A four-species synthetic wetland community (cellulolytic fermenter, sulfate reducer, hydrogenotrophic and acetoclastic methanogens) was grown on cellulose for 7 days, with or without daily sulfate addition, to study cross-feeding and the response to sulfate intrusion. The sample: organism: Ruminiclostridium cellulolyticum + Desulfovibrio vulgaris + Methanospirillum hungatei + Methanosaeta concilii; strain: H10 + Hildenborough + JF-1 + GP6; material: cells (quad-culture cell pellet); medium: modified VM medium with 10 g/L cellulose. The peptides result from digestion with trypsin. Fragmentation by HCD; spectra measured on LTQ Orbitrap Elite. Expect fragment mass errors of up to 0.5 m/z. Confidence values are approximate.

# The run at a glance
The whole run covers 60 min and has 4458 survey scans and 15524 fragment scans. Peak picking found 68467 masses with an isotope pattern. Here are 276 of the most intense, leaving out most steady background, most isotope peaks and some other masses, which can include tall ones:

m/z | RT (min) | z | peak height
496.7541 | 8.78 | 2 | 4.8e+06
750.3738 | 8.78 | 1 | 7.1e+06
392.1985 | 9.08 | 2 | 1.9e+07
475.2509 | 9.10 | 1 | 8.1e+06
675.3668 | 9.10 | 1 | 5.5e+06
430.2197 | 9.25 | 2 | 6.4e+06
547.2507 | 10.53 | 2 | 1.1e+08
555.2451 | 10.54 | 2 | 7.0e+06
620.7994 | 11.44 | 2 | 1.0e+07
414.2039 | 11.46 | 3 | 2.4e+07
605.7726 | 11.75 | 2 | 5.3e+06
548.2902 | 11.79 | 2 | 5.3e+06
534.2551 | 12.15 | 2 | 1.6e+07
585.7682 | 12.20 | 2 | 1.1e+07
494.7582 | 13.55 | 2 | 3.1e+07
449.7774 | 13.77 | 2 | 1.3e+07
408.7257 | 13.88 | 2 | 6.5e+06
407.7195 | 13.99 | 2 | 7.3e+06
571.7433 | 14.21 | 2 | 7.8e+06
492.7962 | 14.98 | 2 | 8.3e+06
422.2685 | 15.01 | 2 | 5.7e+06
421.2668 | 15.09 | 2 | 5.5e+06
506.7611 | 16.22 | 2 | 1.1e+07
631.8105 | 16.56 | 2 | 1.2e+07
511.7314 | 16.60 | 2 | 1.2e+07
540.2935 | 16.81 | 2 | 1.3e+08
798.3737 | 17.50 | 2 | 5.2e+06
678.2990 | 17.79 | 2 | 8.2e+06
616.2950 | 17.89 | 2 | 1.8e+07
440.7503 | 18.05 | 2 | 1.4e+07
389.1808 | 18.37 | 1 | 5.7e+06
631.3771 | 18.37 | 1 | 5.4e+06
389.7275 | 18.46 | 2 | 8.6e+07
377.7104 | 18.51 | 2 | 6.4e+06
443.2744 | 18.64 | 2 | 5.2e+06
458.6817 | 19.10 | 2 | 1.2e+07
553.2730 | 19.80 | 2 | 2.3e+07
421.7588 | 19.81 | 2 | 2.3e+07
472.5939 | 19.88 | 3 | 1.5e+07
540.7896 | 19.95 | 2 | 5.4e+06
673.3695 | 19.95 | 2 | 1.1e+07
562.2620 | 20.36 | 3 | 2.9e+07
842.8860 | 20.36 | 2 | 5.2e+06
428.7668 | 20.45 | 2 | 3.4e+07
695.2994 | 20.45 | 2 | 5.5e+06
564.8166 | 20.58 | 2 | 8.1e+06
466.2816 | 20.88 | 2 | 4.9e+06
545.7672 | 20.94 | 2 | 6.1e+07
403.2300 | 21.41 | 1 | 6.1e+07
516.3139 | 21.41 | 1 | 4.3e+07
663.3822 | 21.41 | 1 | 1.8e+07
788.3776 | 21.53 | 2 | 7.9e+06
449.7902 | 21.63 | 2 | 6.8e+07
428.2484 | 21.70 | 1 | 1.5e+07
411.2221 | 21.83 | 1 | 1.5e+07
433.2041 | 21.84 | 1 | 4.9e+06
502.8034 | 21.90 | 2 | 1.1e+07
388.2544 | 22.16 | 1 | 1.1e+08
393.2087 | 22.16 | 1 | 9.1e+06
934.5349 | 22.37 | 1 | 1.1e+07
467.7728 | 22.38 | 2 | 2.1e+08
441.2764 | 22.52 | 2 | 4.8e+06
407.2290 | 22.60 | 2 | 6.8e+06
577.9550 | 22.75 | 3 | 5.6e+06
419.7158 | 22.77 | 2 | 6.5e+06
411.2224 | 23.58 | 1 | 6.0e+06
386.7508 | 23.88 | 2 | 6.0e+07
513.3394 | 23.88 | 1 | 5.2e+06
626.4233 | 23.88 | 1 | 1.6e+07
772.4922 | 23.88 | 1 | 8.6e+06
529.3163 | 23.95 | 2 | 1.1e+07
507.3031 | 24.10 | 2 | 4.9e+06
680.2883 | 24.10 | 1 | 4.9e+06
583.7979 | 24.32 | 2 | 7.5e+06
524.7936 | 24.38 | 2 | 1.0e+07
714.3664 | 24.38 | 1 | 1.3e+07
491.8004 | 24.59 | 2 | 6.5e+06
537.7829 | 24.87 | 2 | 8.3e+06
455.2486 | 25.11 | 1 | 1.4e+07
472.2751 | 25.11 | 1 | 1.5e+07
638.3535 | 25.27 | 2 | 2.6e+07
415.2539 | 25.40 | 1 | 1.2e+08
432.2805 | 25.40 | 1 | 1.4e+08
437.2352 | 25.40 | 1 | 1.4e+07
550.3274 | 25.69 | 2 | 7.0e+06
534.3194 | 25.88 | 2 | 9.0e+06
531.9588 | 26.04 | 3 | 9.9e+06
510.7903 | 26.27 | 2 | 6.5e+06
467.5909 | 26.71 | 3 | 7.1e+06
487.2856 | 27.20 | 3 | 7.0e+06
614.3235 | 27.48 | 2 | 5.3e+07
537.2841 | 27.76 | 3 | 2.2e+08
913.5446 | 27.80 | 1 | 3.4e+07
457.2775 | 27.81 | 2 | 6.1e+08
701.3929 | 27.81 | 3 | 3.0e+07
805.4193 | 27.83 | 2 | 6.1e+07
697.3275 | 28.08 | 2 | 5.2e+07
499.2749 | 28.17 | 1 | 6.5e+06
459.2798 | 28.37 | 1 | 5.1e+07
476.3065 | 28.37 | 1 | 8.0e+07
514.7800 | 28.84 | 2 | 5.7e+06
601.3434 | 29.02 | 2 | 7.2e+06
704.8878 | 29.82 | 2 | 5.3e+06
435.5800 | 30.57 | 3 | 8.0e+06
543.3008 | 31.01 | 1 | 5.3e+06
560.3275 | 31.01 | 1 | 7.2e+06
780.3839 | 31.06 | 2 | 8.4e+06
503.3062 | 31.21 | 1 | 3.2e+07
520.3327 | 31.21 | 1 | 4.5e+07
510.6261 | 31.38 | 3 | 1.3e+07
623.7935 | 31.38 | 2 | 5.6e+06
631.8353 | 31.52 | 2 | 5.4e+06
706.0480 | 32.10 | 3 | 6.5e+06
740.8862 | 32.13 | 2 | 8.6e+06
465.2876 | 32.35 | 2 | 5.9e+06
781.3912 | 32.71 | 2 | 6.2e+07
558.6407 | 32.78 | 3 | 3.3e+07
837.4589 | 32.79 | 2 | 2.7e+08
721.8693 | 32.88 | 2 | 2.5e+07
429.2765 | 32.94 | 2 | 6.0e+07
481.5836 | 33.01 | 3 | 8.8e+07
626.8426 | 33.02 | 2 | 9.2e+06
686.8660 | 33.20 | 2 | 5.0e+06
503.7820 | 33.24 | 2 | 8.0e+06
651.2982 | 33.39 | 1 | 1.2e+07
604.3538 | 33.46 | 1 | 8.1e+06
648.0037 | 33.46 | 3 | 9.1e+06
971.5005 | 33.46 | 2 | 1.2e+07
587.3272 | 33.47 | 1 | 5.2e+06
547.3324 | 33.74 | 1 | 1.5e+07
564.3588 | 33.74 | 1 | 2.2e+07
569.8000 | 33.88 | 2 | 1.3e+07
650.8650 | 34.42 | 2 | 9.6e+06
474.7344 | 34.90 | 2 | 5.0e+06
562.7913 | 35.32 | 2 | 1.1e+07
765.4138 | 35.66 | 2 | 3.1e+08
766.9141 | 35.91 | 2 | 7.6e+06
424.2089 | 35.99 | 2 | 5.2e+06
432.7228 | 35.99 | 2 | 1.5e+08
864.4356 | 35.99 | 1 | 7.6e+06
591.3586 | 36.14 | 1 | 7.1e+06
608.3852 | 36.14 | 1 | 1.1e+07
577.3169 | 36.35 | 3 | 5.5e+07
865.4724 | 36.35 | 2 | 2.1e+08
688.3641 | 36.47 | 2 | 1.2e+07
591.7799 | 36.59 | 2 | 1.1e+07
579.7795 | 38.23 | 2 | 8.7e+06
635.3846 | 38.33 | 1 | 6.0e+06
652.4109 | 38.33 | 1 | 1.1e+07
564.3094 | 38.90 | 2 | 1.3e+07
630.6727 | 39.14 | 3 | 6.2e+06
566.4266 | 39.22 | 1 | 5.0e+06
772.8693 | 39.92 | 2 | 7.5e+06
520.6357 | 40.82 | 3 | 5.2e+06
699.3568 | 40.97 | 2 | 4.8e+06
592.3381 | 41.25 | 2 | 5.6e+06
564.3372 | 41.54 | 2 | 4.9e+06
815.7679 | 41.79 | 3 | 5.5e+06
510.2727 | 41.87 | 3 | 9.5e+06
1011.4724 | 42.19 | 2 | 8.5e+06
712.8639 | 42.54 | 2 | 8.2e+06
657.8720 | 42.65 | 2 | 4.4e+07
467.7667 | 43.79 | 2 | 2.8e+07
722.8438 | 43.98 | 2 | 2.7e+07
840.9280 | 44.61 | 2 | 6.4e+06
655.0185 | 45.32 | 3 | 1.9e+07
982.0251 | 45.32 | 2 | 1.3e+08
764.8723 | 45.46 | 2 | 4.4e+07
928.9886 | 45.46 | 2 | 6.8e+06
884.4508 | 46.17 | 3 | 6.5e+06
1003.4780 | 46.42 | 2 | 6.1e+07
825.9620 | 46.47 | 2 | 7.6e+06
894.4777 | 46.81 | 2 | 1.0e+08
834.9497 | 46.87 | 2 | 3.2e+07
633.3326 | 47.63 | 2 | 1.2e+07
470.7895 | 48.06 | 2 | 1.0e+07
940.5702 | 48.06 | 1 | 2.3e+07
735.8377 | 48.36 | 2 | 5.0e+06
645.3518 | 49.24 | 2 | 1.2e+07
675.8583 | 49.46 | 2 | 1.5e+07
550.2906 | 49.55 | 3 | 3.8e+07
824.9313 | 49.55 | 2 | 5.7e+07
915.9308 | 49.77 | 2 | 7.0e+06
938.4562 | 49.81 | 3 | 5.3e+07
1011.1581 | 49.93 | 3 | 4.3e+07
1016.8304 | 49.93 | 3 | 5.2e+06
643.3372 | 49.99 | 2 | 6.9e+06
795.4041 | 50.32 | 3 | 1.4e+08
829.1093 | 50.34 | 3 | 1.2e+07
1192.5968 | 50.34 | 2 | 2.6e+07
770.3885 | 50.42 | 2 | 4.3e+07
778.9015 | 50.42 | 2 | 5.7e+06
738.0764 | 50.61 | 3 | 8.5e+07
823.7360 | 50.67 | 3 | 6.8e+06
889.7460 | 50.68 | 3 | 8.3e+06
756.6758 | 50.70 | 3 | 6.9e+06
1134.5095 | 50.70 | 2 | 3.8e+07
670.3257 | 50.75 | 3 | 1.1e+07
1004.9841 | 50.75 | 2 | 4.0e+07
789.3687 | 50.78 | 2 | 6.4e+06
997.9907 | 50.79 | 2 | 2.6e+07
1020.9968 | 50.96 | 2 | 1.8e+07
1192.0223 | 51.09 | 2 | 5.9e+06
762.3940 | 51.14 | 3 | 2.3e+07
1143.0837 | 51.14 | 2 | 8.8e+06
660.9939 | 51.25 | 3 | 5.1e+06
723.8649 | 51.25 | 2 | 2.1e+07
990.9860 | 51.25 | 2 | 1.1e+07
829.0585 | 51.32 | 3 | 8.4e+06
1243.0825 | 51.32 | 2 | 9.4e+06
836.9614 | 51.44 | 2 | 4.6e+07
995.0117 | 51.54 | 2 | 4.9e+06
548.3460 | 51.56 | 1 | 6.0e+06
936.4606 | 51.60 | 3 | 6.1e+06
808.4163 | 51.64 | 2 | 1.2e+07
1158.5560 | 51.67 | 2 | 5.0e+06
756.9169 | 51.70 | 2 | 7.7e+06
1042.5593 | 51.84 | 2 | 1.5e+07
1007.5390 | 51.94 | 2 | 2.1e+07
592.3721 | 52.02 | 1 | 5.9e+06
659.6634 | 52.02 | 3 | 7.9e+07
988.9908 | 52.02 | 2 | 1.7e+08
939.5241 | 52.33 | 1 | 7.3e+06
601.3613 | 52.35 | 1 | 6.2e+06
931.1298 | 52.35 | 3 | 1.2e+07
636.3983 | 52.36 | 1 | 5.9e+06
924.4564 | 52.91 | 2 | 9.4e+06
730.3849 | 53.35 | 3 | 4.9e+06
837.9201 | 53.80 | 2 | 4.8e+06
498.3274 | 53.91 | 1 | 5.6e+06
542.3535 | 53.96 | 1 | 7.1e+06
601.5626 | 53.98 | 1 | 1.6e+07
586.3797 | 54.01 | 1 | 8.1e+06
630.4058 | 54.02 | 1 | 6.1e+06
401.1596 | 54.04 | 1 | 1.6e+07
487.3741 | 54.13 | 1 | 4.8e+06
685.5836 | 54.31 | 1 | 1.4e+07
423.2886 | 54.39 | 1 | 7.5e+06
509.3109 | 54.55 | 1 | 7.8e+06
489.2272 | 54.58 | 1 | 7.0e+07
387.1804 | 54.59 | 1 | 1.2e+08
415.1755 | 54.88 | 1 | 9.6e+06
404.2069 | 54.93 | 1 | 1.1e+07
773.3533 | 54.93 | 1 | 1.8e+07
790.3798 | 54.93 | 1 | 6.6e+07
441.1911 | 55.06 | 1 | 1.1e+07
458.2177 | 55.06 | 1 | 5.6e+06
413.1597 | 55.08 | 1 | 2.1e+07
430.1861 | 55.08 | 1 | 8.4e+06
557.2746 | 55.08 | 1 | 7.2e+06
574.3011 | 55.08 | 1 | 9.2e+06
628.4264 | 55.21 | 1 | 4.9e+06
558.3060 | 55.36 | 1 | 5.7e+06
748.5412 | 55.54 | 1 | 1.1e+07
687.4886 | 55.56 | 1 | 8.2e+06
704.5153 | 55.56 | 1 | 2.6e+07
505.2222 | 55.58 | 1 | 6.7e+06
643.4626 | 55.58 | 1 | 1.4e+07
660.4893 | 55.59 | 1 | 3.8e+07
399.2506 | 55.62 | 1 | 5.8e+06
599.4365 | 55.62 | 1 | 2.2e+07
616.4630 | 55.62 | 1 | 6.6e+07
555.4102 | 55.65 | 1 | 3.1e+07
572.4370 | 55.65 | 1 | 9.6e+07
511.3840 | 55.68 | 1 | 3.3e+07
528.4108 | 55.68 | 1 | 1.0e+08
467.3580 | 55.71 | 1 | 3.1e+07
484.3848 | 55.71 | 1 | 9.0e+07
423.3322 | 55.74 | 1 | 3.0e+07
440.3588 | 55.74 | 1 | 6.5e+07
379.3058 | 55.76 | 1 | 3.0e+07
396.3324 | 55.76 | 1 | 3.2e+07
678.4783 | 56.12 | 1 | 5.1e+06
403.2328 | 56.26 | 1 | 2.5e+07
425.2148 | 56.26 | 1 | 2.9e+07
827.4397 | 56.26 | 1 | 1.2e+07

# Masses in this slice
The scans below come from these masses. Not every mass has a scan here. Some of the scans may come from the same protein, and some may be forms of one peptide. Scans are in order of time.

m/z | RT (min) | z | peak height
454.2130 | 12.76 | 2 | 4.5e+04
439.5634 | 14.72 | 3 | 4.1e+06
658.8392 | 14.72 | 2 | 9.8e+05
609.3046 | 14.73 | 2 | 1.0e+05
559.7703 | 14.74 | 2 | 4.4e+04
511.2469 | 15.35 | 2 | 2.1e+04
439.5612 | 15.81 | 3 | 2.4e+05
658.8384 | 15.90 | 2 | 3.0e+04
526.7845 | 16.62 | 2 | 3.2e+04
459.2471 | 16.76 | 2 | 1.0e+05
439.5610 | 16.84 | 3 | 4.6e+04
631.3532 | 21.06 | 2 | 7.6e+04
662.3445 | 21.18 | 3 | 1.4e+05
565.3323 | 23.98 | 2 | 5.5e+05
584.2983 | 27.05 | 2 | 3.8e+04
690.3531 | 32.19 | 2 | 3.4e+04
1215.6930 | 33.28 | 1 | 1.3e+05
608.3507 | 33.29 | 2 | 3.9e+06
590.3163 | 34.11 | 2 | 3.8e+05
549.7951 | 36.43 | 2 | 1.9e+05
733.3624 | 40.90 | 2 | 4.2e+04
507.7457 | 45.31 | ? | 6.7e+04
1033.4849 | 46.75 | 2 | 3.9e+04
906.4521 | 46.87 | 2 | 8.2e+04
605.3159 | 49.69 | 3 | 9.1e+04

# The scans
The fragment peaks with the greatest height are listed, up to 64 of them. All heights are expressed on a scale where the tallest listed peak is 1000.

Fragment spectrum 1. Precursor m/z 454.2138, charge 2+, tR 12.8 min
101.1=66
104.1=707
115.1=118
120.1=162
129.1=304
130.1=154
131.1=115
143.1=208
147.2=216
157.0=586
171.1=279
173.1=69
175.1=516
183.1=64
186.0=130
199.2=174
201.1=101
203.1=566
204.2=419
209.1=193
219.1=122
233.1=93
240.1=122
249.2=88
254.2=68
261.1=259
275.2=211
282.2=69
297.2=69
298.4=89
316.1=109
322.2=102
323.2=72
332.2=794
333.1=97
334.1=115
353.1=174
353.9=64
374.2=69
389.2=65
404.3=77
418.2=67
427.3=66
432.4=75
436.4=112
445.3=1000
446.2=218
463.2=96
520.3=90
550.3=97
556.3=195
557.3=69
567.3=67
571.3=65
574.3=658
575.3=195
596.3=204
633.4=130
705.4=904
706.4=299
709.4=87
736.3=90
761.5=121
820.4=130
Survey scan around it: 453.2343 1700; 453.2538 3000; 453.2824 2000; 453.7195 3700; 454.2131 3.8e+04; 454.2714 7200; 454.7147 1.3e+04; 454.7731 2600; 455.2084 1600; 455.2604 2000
Fragment matches: [(147.2, "y1 +K"), (275.2, "y3 +AG"), (332.2, "y4 +G"), (574.3, "y6 +EI"), (705.4, "y7 +M"), (820.4, "y8 +N[Deamidated]"), (203.1, "b2 +SN[Deamidated]"), (334.1, "b3 +M"), (463.2, "b4 +E"), (633.4, "b6 +IG"), (129.1, "y1-18"), (427.3, "y5-18"), (556.3, "y6-18"), (186.0, "b2-17"), (316.1, "b3-18"), (175.1, "a2"), (104.1, "Imm-M"), (575.3, "y6 M+1"), (706.4, "y7 M+1")]
ID: SN[Deamidated]MEIGAGK
Chance of being right: 0.99

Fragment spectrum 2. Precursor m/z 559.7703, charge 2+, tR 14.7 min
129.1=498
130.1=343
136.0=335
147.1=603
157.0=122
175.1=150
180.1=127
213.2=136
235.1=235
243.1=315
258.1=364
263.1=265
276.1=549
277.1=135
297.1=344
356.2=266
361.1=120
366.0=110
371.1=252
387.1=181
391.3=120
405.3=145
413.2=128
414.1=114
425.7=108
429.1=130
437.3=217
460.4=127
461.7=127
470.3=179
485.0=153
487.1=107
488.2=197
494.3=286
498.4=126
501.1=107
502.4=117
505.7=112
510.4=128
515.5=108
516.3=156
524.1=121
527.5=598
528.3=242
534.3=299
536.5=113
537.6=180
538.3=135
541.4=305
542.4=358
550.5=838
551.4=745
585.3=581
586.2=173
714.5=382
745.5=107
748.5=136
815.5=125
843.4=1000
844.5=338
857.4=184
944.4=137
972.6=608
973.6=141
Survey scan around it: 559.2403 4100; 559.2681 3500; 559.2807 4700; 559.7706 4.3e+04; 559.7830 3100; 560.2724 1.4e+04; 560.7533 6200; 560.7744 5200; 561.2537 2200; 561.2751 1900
Fragment matches: [(147.1, "y1 +K"), (276.1, "y2 +E"), (405.3, "y3 +E"), (534.3, "y4 +E"), (371.1, "b3 +RVD"), (470.3, "b4 +V"), (585.3, "b5 +D"), (714.5, "b6 +E"), (843.4, "b7 +E"), (972.6, "b8 +E"), (129.1, "a1 or y1-18"), (944.4, "y8-18 or a8"), (550.5, "parent-18^2"), (586.2, "b5 M+1"), (844.5, "b7 M+1"), (973.6, "b8 M+1")]
ID: RVDVDEEEK
Chance of being right: 0.99

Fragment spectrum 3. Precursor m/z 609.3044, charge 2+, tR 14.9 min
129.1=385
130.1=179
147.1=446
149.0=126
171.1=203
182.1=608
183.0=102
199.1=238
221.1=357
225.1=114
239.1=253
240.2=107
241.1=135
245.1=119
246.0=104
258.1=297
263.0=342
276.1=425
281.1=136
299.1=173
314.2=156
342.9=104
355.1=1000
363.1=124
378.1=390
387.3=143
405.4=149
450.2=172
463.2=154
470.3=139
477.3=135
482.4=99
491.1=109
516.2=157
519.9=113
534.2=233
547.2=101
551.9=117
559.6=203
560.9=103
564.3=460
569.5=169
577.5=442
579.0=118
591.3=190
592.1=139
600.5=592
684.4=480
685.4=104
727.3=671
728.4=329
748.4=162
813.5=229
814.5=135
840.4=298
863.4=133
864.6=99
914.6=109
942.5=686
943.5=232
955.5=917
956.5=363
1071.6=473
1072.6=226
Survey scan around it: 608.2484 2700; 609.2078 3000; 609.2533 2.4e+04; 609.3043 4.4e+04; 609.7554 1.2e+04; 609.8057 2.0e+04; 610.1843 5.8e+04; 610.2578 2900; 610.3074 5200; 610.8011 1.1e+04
Relative to scan 2, this peptide measures about 99.07 Da heavier. The two peak together, so the shorter may have broken off the longer in the ion source. The peaks in common include scan 2's y1, y2, y3 and y4. Shifted by that mass: that scan's b3 to 470.3 (b4 here), b4 to 569.5 (b5 here), b5 to 684.4 (b6 here), b6 to 813.5 (b7 here), b7 to 942.5 (b8 here).
Fragment matches: [(147.1, "y1 +K"), (276.1, "y2 +E"), (405.4, "y3 +E"), (534.2, "y4 +E"), (748.4, "y6 +VD"), (863.4, "y7 +D"), (355.1, "b3 +VRV"), (470.3, "b4 +D"), (569.5, "b5 +V"), (684.4, "b6 +D"), (813.5, "b7 +E"), (942.5, "b8 +E"), (1071.6, "b9 +E"), (129.1, "y1-18"), (258.1, "y2-18"), (387.3, "y3-18"), (516.2, "y4-18"), (239.1, "b2-17"), (600.5, "parent-18^2"), (685.4, "b6 M+1"), (814.5, "b7 M+1"), (943.5, "b8 M+1"), (1072.6, "b9 M+1")]
ID: VRVDVDEEEK
Chance of being right: 0.99

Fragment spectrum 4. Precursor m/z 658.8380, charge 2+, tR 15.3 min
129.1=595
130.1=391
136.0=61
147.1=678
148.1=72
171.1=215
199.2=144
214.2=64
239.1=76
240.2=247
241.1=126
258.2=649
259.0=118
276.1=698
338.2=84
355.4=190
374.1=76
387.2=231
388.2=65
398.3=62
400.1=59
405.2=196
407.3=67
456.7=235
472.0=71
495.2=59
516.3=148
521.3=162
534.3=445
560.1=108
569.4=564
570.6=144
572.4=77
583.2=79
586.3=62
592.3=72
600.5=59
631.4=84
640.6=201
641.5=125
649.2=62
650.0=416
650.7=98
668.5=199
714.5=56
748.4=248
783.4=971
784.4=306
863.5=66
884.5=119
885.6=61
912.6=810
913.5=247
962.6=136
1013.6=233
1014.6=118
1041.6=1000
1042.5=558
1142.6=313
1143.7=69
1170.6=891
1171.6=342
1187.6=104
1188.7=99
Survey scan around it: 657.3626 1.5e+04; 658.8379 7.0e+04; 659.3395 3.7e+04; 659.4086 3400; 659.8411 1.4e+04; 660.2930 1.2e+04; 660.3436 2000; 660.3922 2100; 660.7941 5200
Against scan 3, this peptide measures about 99.07 Da heavier. The two peak together, so the shorter may have broken off the longer in the ion source. The peaks in common include scan 3's y1, y2, y3, y4, y6 and y7. Moved by the same mass: that scan's b4 to 569.4 (b5 here), b5 to 668.5 (b6 here), b6 to 783.4 (b7 here), b7 to 912.6 (b8 here), b8 to 1041.6 (b9 here).
Fragment matches: [(147.1, "y1 +K"), (276.1, "y2 +E"), (405.2, "y3 +E"), (534.3, "y4 +E"), (649.2, "y5 +D"), (748.4, "y6 +V"), (863.5, "y7 +D"), (962.6, "y8 +V"), (560.1, "y9^2 +R"), (199.2, "b2 +VV"), (355.4, "b3 +R"), (569.4, "b5 +VD"), (668.5, "b6 +V"), (783.4, "b7 +D"), (912.6, "b8 +E"), (1041.6, "b9 +E"), (521.3, "b9^2"), (1170.6, "b10 +E"), (129.1, "y1-18"), (258.2, "y2-18"), (387.2, "y3-18"), (516.3, "y4-18"), (600.5, "y10-18^2"), (338.2, "b3-17"), (171.1, "a2"), (884.5, "a8"), (650.0, "parent-18^2"), (570.6, "b5 M+1"), (784.4, "b7 M+1"), (913.5, "b8 M+1"), (1042.5, "b9 M+1"), (1171.6, "b10 M+1")]
ID: VVRVDVDEEEK
Chance of being right: 0.99

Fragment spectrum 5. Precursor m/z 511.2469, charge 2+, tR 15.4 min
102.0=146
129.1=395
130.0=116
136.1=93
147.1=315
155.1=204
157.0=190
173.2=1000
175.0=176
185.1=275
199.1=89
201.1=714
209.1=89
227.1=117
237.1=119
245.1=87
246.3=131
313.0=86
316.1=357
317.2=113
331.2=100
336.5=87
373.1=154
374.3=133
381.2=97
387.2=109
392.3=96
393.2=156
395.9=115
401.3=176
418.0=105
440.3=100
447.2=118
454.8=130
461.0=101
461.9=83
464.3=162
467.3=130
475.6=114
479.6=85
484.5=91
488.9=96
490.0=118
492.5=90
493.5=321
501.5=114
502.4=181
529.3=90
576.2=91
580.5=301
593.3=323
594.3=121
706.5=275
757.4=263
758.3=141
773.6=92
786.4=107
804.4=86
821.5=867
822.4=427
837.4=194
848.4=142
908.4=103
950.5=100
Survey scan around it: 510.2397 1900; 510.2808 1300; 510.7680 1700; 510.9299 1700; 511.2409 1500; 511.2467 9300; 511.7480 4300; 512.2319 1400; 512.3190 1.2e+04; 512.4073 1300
Fragment matches: nothing assigned
ID: unidentified

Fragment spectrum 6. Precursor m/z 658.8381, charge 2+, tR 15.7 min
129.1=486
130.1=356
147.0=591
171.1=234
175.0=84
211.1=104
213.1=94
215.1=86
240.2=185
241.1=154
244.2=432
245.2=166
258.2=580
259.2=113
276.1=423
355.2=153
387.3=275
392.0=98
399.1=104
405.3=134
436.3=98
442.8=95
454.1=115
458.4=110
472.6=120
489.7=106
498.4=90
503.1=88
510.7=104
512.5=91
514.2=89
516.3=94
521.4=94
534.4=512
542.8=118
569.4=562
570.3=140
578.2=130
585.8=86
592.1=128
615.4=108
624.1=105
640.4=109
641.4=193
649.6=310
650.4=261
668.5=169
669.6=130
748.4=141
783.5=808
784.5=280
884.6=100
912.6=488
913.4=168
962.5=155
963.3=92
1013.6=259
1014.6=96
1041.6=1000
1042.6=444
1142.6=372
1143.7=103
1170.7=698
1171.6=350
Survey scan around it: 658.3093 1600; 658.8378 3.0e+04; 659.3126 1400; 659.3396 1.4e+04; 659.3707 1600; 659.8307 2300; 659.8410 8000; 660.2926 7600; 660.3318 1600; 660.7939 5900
Same precursor as scan 4 and at about the same time. Recurring here: that scan's b9^2, b10, y1, y2, y3, y4, y6 and y8.
Fragment matches: [(147.0, "y1 +K"), (276.1, "y2 +E"), (405.3, "y3 +E"), (534.4, "y4 +E"), (748.4, "y6 +VD"), (962.5, "y8 +VD"), (355.2, "b3 +VVR"), (569.4, "b5 +VD"), (668.5, "b6 +V"), (783.5, "b7 +D"), (912.6, "b8 +E"), (1041.6, "b9 +E"), (521.4, "b9^2"), (1170.7, "b10 +E"), (258.2, "y2-18"), (387.3, "y3-18"), (516.3, "y4-18"), (436.3, "b4-18"), (171.1, "a2"), (1013.6, "a9"), (649.6, "parent-18^2"), (570.3, "b5 M+1"), (784.5, "b7 M+1"), (913.4, "b8 M+1"), (963.3, "y8 M+1"), (1042.6, "b9 M+1"), (1171.6, "b10 M+1")]
ID: VVRVDVDEEEK
Chance of being right: 0.99

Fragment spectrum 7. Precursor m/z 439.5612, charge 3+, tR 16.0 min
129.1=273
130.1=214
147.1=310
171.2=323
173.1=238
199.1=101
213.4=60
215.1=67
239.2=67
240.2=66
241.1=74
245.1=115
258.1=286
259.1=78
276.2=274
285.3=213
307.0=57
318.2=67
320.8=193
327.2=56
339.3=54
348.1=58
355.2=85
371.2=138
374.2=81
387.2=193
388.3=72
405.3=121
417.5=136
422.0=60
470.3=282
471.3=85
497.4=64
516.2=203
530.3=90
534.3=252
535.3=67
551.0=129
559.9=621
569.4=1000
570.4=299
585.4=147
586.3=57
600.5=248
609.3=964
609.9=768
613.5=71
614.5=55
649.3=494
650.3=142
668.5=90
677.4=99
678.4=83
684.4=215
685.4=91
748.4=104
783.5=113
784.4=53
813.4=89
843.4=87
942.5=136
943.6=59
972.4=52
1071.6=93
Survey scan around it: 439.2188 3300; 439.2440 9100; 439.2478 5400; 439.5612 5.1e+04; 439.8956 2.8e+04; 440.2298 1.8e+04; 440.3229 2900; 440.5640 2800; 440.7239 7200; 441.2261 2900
Same neutral mass as scan 6, at another charge and at about the same time. The peaks in common include that scan's b5, b6, b7, y1, y2, y3, y4 and y6.
Fragment matches: [(147.1, "y1 +K"), (276.2, "y2 +E"), (405.3, "y3 +E"), (534.3, "y4 +E"), (649.3, "y5 +D"), (748.4, "y6 +V"), (559.9, "y9^2 +RVD"), (609.3, "y10^2 +V"), (199.1, "b2 +VV"), (355.2, "b3 +R"), (569.4, "b5 +VD"), (285.3, "b5^2"), (668.5, "b6 +V"), (783.5, "b7 +D"), (129.1, "y1-18"), (258.1, "y2-18"), (387.2, "y3-18"), (516.2, "y4-18"), (551.0, "y9-18^2"), (600.5, "y10-18^2"), (171.2, "a2"), (327.2, "a3"), (535.3, "y4 M+1"), (570.4, "b5 M+1"), (650.3, "y5 M+1"), (784.4, "b7 M+1")]
ID: VVRVDVDEEEK
Chance of being right: 0.99

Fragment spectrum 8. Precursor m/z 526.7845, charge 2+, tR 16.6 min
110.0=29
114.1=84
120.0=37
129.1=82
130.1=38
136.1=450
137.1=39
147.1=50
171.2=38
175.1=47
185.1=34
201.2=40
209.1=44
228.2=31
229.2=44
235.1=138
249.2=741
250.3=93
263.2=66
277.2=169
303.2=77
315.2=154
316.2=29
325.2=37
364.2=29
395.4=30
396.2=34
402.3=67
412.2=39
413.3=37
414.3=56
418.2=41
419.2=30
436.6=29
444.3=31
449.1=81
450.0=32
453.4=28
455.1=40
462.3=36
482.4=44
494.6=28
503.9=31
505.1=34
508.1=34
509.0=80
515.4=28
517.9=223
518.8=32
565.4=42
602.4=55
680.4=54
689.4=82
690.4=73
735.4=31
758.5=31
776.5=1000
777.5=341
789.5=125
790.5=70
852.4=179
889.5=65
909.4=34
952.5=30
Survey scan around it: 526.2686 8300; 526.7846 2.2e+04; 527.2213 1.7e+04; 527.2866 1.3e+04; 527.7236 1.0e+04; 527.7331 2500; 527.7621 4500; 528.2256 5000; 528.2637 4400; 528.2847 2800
Fragment matches: [(147.1, "y1 +K"), (315.2, "y3 +PA"), (402.3, "y4 +S"), (515.4, "y5 +L"), (602.4, "y6 +S"), (689.4, "y7 +S"), (776.5, "y8 +S"), (889.5, "y9 +I"), (277.2, "b2 +YI"), (364.2, "b3 +S"), (129.1, "y1-18"), (201.2, "y2-17"), (758.5, "y8-18"), (249.2, "a2"), (517.9, "parent-18^2"), (777.5, "y8 M+1")]
ID: YISSSLSPAK
Chance of being right: 0.99

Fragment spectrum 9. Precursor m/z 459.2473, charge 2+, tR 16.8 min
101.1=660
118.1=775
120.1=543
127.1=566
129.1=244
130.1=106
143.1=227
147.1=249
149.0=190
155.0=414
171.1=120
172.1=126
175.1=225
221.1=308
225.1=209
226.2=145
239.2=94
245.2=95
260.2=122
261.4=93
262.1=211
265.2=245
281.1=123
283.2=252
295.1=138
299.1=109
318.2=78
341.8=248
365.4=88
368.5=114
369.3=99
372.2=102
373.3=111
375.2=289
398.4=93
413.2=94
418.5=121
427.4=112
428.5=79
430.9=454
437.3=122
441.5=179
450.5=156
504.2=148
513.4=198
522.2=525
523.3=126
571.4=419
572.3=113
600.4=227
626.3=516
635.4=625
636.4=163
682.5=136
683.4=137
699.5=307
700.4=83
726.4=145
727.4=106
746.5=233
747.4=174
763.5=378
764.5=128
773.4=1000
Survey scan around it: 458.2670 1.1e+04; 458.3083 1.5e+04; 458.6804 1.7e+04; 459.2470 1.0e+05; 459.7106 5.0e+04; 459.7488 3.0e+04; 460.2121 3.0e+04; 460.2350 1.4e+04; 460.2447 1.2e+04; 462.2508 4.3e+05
Fragment matches: [(175.1, "y1 +R"), (262.1, "y2 +S"), (375.2, "y3 +L"), (522.2, "y4 +M[Oxidation]"), (635.4, "y5 +I"), (318.2, "y5^2"), (763.5, "y6 +Q"), (430.9, "y7^2 +P"), (155.0, "b2 +GP"), (283.2, "b3 +Q"), (504.2, "y4-18"), (265.2, "b3-18"), (127.1, "a2"), (450.5, "parent-18^2"), (523.3, "y4 M+1"), (636.4, "y5 M+1"), (764.5, "y6 M+1")]
ID: GPQIM[Oxidation]LSR
Chance of being right: 0.99

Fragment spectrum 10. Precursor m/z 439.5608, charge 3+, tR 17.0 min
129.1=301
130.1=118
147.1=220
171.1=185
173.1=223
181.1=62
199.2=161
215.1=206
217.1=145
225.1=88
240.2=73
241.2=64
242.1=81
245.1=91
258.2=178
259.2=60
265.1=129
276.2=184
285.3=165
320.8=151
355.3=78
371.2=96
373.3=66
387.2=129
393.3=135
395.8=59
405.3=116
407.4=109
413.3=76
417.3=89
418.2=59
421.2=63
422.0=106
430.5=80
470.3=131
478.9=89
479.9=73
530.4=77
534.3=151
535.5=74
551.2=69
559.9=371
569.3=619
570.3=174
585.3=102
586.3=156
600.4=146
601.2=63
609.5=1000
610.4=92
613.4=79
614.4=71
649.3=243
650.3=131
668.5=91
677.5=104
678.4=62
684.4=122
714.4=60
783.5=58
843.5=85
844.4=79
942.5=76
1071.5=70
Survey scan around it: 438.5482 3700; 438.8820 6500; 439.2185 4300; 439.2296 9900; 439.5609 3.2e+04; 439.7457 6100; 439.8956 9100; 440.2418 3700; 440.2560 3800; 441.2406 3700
The same neutral mass as scan 4, in a different charge state, but 2 min later. The peaks in common include that scan's b6, b7, y1, y2, y3, y4, y5 and y9^2.
Fragment matches: [(147.1, "y1 +K"), (276.2, "y2 +E"), (405.3, "y3 +E"), (534.3, "y4 +E"), (649.3, "y5 +D"), (559.9, "y9^2"), (609.5, "y10^2 +V"), (199.2, "b2 +VV"), (355.3, "b3 +R"), (569.3, "b5 +VD"), (285.3, "b5^2"), (668.5, "b6 +V"), (783.5, "b7 +D"), (129.1, "y1-18"), (258.2, "y2-18"), (387.2, "y3-18"), (600.4, "y10-18^2"), (171.1, "a2"), (570.3, "b5 M+1"), (650.3, "y5 M+1")]
ID: VVRVDVDEEEK
Chance of being right: 0.99

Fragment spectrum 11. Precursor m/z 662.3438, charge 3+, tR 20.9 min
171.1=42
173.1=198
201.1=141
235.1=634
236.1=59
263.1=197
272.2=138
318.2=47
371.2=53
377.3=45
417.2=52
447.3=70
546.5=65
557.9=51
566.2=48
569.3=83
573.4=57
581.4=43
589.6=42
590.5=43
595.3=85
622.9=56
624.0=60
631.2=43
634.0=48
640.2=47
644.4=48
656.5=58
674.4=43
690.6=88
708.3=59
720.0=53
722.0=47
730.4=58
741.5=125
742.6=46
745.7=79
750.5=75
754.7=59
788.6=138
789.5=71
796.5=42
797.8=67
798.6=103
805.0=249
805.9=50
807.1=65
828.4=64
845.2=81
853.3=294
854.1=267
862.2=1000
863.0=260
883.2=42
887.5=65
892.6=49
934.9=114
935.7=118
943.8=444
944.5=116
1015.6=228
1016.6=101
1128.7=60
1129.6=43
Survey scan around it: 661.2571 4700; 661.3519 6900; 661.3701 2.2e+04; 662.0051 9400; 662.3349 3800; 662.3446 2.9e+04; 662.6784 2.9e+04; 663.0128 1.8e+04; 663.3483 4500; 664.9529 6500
Fragment matches: [(447.3, "y4"), (546.5, "y5 +V"), (674.4, "y6 +Q"), (788.6, "y7 +N"), (887.5, "y8 +V"), (1015.6, "y10 +GA"), (1128.7, "y11 +I"), (690.6, "y13^2 +NH"), (754.7, "y14^2 +Q"), (805.0, "y15^2 +T"), (862.2, "y16^2 +N"), (943.8, "y17^2 +Y"), (263.1, "b2 +VY"), (377.3, "b3 +N"), (853.3, "y16-18^2"), (235.1, "a2"), (789.5, "y7 M+1"), (1016.6, "y10 M+1"), (1129.6, "y11 M+1")]
ID: VYNTQNHIGAVNQVNSVK
Chance of being right: 0.99

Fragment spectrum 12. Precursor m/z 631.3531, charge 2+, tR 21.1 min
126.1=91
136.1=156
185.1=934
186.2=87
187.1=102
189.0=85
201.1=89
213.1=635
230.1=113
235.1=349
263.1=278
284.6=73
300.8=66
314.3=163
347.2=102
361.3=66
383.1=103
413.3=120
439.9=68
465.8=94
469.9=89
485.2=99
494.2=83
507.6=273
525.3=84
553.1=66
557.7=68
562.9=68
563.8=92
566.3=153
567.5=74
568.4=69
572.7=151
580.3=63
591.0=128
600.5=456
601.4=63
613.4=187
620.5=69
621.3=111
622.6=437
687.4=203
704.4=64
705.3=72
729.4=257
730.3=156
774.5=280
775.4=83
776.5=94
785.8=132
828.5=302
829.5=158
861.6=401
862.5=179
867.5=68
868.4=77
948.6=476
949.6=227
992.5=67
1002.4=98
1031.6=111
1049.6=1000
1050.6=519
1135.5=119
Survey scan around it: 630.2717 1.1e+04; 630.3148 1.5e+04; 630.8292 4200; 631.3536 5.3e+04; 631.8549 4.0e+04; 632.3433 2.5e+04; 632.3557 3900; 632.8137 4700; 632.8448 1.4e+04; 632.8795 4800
Fragment matches: [(347.2, "y3 +SLK"), (600.5, "y6 +PGV"), (300.8, "y6^2"), (687.4, "y7 +S"), (774.5, "y8 +S"), (861.6, "y9 +S"), (948.6, "y10 +S"), (1049.6, "y11 +T"), (525.3, "y11^2"), (213.1, "b2 +VL"), (314.3, "b3 +T"), (1002.4, "b11"), (1031.6, "y11-18"), (185.1, "a2"), (622.6, "parent-18^2"), (601.4, "y6 M+1"), (775.4, "y8 M+1"), (862.5, "y9 M+1"), (949.6, "y10 M+1"), (1050.6, "y11 M+1")]
ID: VLTSSSSPGVSLK
Chance of being right: 0.99

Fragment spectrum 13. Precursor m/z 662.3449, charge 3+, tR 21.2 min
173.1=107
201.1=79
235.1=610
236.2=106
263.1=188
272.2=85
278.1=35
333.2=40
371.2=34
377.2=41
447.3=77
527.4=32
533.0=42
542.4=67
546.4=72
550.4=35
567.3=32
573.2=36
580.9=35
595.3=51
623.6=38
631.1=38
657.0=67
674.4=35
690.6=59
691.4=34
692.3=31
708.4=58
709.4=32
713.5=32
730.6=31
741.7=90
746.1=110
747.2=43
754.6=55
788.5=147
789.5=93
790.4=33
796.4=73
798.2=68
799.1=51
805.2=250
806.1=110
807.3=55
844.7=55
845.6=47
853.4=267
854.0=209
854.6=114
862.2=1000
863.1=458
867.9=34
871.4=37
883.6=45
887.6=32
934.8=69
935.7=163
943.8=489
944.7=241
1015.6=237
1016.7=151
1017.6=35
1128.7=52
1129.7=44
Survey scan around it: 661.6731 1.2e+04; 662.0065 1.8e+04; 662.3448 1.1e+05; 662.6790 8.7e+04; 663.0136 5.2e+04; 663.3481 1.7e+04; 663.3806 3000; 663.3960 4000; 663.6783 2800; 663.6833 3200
Same precursor as scan 11 and at about the same time. Recurring here: scan 11's y8, y10, y11, y13^2, y14^2, y15^2, y16^2 and y17^2.
Fragment matches: [(333.2, "y3 +SVK"), (447.3, "y4 +N"), (546.4, "y5 +V"), (674.4, "y6 +Q"), (788.5, "y7 +N"), (887.6, "y8 +V"), (1015.6, "y10 +GA"), (1128.7, "y11 +I"), (690.6, "y13^2 +NH"), (754.6, "y14^2 +Q"), (805.2, "y15^2 +T"), (862.2, "y16^2 +N"), (943.8, "y17^2 +Y"), (263.1, "b2 +VY"), (377.2, "b3 +N"), (235.1, "a2"), (789.5, "y7 M+1"), (1016.7, "y10 M+1"), (1129.7, "y11 M+1")]
ID: VYNTQNHIGAVNQVNSVK
Chance of being right: 0.99

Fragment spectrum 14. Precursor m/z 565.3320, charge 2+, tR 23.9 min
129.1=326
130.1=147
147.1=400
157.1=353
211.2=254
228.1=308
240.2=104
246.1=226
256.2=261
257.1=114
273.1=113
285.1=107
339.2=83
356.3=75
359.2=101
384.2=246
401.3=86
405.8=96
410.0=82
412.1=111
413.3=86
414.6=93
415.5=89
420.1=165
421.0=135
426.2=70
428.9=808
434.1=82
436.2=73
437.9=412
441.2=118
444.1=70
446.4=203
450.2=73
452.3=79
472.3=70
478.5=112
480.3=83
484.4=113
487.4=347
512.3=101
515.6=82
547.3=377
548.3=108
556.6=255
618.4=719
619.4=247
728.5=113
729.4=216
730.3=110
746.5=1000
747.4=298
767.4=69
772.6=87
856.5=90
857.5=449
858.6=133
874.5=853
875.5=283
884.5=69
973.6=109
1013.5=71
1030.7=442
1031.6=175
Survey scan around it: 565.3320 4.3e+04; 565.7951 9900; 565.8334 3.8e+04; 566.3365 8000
Fragment matches: [(147.1, "y1 +K"), (246.1, "y2 +V"), (359.2, "y3 +L"), (446.4, "y4 +S"), (547.3, "y5 +T"), (618.4, "y6 +A"), (746.5, "y7 +Q"), (874.5, "y8 +Q"), (437.9, "y8^2"), (973.6, "y9 +V"), (487.4, "y9^2"), (1030.7, "y10 +G"), (157.1, "b2 +VG"), (256.2, "b3 +V"), (384.2, "b4 +Q"), (512.3, "b5 +Q"), (884.5, "b9"), (729.4, "y7-17"), (857.5, "y8-17"), (1013.5, "y10-17"), (129.1, "a2"), (356.3, "a4"), (228.1, "a3 or y2-18"), (856.5, "y8-18 or a9"), (556.6, "parent-18^2"), (548.3, "y5 M+1"), (619.4, "y6 M+1"), (730.3, "y7-17 M+1"), (747.4, "y7 M+1"), (858.6, "y8-17 M+1"), (875.5, "y8 M+1"), (1031.6, "y10 M+1")]
ID: VGVQQATSLVK
Chance of being right: 0.99

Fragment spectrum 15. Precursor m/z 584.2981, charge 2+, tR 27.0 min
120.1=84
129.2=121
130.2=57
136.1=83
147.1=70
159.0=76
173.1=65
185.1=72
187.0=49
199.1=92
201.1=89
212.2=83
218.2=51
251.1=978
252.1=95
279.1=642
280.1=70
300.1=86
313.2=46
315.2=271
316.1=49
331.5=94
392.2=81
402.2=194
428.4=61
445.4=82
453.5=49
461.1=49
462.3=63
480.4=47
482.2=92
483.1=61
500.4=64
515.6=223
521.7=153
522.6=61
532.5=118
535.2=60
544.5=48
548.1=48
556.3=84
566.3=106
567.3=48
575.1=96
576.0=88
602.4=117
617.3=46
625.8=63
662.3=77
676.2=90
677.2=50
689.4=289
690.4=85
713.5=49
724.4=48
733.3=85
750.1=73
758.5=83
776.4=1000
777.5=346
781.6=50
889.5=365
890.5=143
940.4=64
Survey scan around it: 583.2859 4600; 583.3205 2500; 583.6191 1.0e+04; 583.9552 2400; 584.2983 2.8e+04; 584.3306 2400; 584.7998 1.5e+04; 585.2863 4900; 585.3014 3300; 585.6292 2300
Compared with scan 8, this peptide measures about 115.03 Da heavier. Shared peaks include scan 8's y1, y3, y4, y6, y7, y8 and y9. Shifted by that mass: scan 8's b2 to 392.2 (b3 here).
Fragment matches: [(147.1, "y1 +K"), (218.2, "y2 +A"), (315.2, "y3 +P"), (402.2, "y4 +S"), (602.4, "y6 +SL"), (689.4, "y7 +S"), (776.4, "y8 +S"), (889.5, "y9 +I"), (445.4, "y9^2"), (279.1, "b2 +DY"), (392.2, "b3 +I"), (566.3, "b5 +SS"), (129.2, "y1-18"), (201.1, "y2-17"), (758.5, "y8-18"), (462.3, "b4-17"), (251.1, "a2"), (136.1, "Imm-Y"), (567.3, "b5 M+1"), (690.4, "y7 M+1"), (777.5, "y8 M+1"), (890.5, "y9 M+1")]
ID: DYISSSLSPAK
Chance of being right: 0.99

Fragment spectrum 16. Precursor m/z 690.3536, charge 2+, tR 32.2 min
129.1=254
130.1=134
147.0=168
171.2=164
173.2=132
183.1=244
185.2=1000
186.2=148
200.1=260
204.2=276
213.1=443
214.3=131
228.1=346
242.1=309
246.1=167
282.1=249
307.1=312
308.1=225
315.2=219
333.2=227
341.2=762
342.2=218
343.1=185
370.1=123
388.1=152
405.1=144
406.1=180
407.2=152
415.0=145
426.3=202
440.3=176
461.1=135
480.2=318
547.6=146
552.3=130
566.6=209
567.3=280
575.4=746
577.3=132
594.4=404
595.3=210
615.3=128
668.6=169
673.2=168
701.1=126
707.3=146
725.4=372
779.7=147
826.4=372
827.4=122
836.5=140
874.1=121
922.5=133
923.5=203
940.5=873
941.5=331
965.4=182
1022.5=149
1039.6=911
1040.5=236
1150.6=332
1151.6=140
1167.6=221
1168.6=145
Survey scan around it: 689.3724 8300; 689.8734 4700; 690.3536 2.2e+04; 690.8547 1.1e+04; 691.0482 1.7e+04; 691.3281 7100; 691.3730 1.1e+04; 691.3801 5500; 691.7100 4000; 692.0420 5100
Fragment matches: [(147.0, "y1 +K"), (204.2, "y2 +G"), (333.2, "y3 +E"), (480.2, "y4 +F"), (594.4, "y5 +N"), (725.4, "y6 +M"), (826.4, "y7 +T"), (940.5, "y8 +N"), (1039.6, "y9 +V"), (1167.6, "y10 +Q"), (213.1, "b2 +VL"), (341.2, "b3 +Q"), (440.3, "b4 +V"), (129.1, "y1-18"), (315.2, "y3-18"), (577.3, "y5-17"), (707.3, "y6-18"), (922.5, "y8-18"), (923.5, "y8-17"), (1022.5, "y9-17"), (185.2, "a2"), (595.3, "y5 M+1"), (827.4, "y7 M+1"), (941.5, "y8 M+1"), (1040.5, "y9 M+1"), (1168.6, "y10 M+1")]
ID: VLQVNTMNFEGK
Chance of being right: 0.99

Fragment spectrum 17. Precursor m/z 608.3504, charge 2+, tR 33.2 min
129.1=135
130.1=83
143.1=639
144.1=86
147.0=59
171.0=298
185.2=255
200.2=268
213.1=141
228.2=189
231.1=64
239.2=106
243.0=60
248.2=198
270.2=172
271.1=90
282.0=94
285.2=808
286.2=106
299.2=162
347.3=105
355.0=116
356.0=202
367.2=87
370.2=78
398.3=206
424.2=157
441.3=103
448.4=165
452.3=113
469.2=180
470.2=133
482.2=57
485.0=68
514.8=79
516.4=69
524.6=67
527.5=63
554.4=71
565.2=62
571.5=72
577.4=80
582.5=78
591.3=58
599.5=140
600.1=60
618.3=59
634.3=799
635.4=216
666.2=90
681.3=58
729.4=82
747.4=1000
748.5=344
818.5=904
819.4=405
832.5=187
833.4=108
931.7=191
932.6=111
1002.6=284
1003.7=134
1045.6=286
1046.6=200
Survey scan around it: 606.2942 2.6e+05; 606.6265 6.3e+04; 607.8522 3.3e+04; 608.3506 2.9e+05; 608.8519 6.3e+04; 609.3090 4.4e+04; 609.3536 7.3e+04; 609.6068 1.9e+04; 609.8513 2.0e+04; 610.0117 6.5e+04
Fragment matches: [(147.0, "y1 +K"), (248.2, "y2 +T"), (347.3, "y3 +V"), (448.4, "y4 +T"), (577.4, "y5 +E"), (634.3, "y6 +G"), (747.4, "y7 +L"), (818.5, "y8 +A"), (931.7, "y9 +L"), (1045.6, "y10 +N"), (171.0, "b2 +GI"), (285.2, "b3 +N"), (398.3, "b4 +L"), (469.2, "b5 +A"), (582.5, "b6 +L"), (129.1, "y1-18"), (231.1, "y2-17"), (452.3, "b5-17"), (143.1, "a2"), (370.2, "a4"), (441.3, "a5"), (554.4, "a6"), (599.5, "parent-18^2"), (635.4, "y6 M+1"), (748.5, "y7 M+1"), (819.4, "y8 M+1"), (932.6, "y9 M+1"), (1046.6, "y10 M+1")]
ID: GINLALGETVTK
Chance of being right: 0.99

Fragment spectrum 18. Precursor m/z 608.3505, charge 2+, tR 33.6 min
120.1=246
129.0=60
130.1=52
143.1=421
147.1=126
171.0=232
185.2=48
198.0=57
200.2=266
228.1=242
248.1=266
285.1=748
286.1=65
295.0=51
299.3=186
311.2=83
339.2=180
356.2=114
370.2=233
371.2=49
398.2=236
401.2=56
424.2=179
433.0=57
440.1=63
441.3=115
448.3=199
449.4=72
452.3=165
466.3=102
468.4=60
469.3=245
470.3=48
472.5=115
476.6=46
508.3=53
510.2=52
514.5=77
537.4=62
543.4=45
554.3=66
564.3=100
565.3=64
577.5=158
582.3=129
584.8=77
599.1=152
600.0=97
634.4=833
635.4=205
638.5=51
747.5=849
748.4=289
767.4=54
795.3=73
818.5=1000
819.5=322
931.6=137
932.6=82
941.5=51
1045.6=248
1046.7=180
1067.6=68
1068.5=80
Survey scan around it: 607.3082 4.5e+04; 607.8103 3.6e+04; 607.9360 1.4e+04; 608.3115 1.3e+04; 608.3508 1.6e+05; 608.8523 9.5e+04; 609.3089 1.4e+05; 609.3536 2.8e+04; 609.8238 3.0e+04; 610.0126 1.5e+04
Same precursor as scan 17 and at about the same time. Shared peaks include that scan's y2, y4, y5, y6, y7, y8, y9 and y10.
Fragment matches: [(147.1, "y1 +K"), (248.1, "y2 +T"), (448.3, "y4 +TV"), (577.5, "y5 +E"), (634.4, "y6 +G"), (747.5, "y7 +L"), (818.5, "y8 +A"), (931.6, "y9 +L"), (466.3, "y9^2"), (1045.6, "y10 +N"), (171.0, "b2 +GI"), (285.1, "b3 +N"), (398.2, "b4 +L"), (469.3, "b5 +A"), (582.3, "b6 +L"), (129.0, "y1-18"), (452.3, "b5-17"), (564.3, "b6-18"), (143.1, "a2"), (370.2, "a4"), (441.3, "a5"), (554.3, "a6"), (449.4, "y4 M+1"), (470.3, "b5 M+1"), (635.4, "y6 M+1"), (748.4, "y7 M+1"), (819.5, "y8 M+1"), (932.6, "y9 M+1"), (1046.7, "y10 M+1")]
ID: GINLALGETVTK
Chance of being right: 0.99

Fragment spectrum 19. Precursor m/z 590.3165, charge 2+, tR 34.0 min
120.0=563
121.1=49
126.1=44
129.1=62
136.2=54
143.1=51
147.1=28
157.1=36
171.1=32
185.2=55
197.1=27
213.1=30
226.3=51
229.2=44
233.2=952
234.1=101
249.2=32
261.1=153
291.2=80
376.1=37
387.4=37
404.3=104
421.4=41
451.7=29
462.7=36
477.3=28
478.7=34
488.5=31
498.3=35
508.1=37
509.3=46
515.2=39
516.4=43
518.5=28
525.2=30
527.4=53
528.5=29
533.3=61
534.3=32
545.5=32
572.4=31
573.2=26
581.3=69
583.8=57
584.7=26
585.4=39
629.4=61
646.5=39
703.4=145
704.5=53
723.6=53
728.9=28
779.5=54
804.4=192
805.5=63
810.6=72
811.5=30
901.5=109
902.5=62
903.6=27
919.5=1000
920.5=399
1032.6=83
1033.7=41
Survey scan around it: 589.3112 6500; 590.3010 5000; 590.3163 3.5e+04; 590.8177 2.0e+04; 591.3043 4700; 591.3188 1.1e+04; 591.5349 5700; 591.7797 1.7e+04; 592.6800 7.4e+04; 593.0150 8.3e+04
Fragment matches: [(147.1, "y1 +K"), (234.1, "y2 +S"), (291.2, "y3 +G"), (404.3, "y4 +L"), (533.3, "y5 +E"), (703.4, "y7 +GL"), (804.4, "y8 +T"), (919.5, "y9 +D"), (1032.6, "y10 +I"), (261.1, "b2 +FI"), (376.1, "b3 +D"), (477.3, "b4 +T"), (129.1, "y1-18"), (515.2, "y5-18"), (901.5, "y9-18"), (233.2, "a2"), (704.5, "y7 M+1"), (805.5, "y8 M+1"), (920.5, "y9 M+1"), (1033.7, "y10 M+1")]
ID: FIDTGLELGSK
Chance of being right: 0.99

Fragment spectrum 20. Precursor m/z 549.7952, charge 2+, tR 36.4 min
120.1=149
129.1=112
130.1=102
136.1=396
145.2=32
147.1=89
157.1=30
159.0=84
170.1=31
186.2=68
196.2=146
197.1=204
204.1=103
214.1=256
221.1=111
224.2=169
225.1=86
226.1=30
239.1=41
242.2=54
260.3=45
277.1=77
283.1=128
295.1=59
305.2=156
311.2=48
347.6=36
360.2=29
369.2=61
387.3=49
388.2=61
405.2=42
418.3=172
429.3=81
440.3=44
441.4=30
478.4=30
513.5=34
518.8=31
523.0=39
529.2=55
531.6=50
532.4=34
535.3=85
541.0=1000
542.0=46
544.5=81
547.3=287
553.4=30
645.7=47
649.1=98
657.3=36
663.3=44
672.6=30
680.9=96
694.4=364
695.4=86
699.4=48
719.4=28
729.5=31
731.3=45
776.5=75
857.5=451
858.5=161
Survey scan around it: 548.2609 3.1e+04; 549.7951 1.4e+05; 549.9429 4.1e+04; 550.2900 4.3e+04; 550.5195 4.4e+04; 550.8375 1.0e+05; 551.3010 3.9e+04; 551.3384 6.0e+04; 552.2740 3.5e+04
Fragment matches: [(147.1, "y1 +K"), (204.1, "y2 +G"), (305.2, "y3 +T"), (418.3, "y4 +L"), (547.3, "y5 +E"), (694.4, "y6 +F"), (857.5, "y7 +Y"), (429.3, "y7^2"), (242.2, "b2 +QL"), (405.2, "b3 +Y"), (129.1, "y1-18"), (186.2, "y2-18"), (529.2, "y5-18"), (224.2, "b2-18"), (387.3, "b3-18"), (388.2, "b3-17"), (535.3, "b4-17"), (663.3, "b5-18"), (214.1, "a2"), (541.0, "parent-18^2"), (120.1, "Imm-F"), (136.1, "Imm-Y"), (695.4, "y6 M+1"), (858.5, "y7 M+1")]
ID: QLYFELTGK
Chance of being right: 0.99

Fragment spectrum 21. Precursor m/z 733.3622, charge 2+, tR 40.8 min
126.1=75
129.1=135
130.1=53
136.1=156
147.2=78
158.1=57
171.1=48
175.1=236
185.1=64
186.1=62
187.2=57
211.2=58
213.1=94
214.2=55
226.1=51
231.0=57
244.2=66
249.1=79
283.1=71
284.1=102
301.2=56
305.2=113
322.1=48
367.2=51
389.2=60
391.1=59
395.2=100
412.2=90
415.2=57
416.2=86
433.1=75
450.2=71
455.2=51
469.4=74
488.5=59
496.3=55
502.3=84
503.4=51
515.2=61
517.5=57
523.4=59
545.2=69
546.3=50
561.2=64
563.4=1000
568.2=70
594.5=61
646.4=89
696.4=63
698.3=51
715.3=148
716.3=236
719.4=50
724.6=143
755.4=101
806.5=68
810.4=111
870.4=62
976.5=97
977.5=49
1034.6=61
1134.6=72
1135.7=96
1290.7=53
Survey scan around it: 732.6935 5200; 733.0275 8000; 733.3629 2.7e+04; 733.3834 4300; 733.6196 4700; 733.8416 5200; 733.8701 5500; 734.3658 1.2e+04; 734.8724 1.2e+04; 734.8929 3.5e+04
Fragment matches: nothing assigned
ID: unknown

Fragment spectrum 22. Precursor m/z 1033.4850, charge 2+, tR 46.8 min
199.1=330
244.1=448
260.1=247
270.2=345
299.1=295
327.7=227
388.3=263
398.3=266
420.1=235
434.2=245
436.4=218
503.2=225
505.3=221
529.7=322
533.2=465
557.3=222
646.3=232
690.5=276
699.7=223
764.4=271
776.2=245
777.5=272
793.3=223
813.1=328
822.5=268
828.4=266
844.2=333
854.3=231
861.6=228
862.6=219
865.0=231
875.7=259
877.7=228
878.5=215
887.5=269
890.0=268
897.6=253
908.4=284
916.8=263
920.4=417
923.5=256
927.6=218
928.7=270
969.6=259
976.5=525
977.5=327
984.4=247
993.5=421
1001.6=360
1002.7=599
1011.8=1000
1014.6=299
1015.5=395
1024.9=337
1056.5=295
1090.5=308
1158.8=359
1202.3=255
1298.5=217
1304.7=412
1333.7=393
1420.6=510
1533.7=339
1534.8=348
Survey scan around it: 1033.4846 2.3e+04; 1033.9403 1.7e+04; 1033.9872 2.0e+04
Fragment matches: nothing assigned
ID: no confident match

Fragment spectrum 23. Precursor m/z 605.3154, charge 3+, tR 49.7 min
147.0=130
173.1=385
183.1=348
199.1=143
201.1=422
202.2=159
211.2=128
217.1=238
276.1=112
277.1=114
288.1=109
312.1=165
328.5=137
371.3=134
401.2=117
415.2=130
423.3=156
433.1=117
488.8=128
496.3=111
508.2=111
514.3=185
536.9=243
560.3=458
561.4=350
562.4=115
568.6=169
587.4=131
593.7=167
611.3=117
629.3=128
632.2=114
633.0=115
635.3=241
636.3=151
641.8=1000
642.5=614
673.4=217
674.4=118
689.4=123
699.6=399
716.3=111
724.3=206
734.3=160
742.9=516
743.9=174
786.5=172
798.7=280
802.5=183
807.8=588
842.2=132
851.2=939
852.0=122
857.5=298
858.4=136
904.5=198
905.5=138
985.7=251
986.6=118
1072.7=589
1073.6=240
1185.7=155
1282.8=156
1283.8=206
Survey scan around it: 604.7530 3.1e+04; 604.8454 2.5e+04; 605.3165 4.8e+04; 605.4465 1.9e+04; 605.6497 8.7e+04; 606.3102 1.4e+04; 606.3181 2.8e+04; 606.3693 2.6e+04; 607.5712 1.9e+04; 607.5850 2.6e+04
Fragment matches: [(147.0, "y1 +K"), (276.1, "y2 +E"), (423.3, "y3 +F"), (560.3, "y4 +H"), (673.4, "y5 +I"), (786.5, "y6 +L"), (857.5, "y7 +A"), (985.7, "y8 +Q"), (1072.7, "y9 +S"), (536.9, "y9^2"), (1185.7, "y10 +L"), (593.7, "y10^2"), (1282.8, "y11 +P"), (641.8, "y11^2"), (699.6, "y12^2 +D"), (742.9, "y13^2 +S"), (807.8, "y14^2 +E"), (851.2, "y15^2 +S"), (201.1, "b2 +LS"), (629.3, "b6"), (415.2, "b8^2 +LS"), (183.1, "b2-18"), (312.1, "b3-18"), (514.3, "b5-18"), (611.3, "b6-18"), (724.3, "b7-18"), (173.1, "a2"), (674.4, "y5 M+1"), (858.4, "y7 M+1"), (986.6, "y8 M+1"), (1073.6, "y9 M+1")]
ID: LSESDPLSQALIHFEK
Chance of being right: 0.99

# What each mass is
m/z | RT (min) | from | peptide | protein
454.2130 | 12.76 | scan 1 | SN[Deamidated]MEIGAGK | rplW
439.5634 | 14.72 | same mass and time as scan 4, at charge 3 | VVRVDVDEEEK | nusA
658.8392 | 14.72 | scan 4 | VVRVDVDEEEK | nusA
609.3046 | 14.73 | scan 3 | VRVDVDEEEK | nusA
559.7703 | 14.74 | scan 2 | RVDVDEEEK | nusA
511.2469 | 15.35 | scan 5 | no label | -
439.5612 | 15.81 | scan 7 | VVRVDVDEEEK | nusA
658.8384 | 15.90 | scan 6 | VVRVDVDEEEK | nusA
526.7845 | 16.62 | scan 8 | YISSSLSPAK | nusA
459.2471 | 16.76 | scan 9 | GPQIM[Oxidation]LSR | nusA
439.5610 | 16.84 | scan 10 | VVRVDVDEEEK | nusA
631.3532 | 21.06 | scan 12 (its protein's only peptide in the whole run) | VLTSSSSPGVSLK | Pyruvate flavodoxin/ferredoxin oxidoreductase domain protein (B8I6P4) (rests on one peptide)
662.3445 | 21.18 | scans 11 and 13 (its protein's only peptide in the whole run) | VYNTQNHIGAVNQVNSVK | Anti-sigma-28 factor FlgM family protein (B8I4C6) (rests on one peptide)
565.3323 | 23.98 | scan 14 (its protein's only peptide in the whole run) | VGVQQATSLVK | Putative solute-binding component of ABC transporter (B8I712) (rests on one peptide)
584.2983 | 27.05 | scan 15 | DYISSSLSPAK | nusA
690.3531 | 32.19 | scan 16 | VLQVNTMNFEGK | rplW
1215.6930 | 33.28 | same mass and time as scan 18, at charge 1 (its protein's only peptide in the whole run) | GINLALGETVTK | FAD-dependent pyridine nucleotide-disulphide oxidoreductase (B8I646) (rests on one peptide)
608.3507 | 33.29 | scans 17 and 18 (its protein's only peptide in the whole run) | GINLALGETVTK | FAD-dependent pyridine nucleotide-disulphide oxidoreductase (B8I646) (rests on one peptide)
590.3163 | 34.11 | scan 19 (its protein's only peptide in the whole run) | FIDTGLELGSK | Periplasmic binding protein/LacI transcriptional regulator (B8I3I9) (rests on one peptide)
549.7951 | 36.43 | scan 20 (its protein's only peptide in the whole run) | QLYFELTGK | Rubrerythrin (B8I025) (rests on one peptide)
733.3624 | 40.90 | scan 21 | no label | -
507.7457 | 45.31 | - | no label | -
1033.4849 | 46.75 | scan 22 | no label | -
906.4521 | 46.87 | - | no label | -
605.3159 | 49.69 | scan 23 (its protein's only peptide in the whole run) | LSESDPLSQALIHFEK | Restriction endonuclease MspI (B8I860) (rests on one peptide)

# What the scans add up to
- Scans 1 and 16: 2 peptides of Large ribosomal subunit protein uL23 (rplW, B8I7Y1). These scans cover residues 17-25 and 51-62 of its 117 residues.
- Scans 2, 3, 4, 6, 7, 8, 9, 10 and 15: 6 peptides of Transcription termination/antitermination protein NusA (nusA, B8I6E4). These scans cover residues 191-198 and 281-302 of its 382 residues.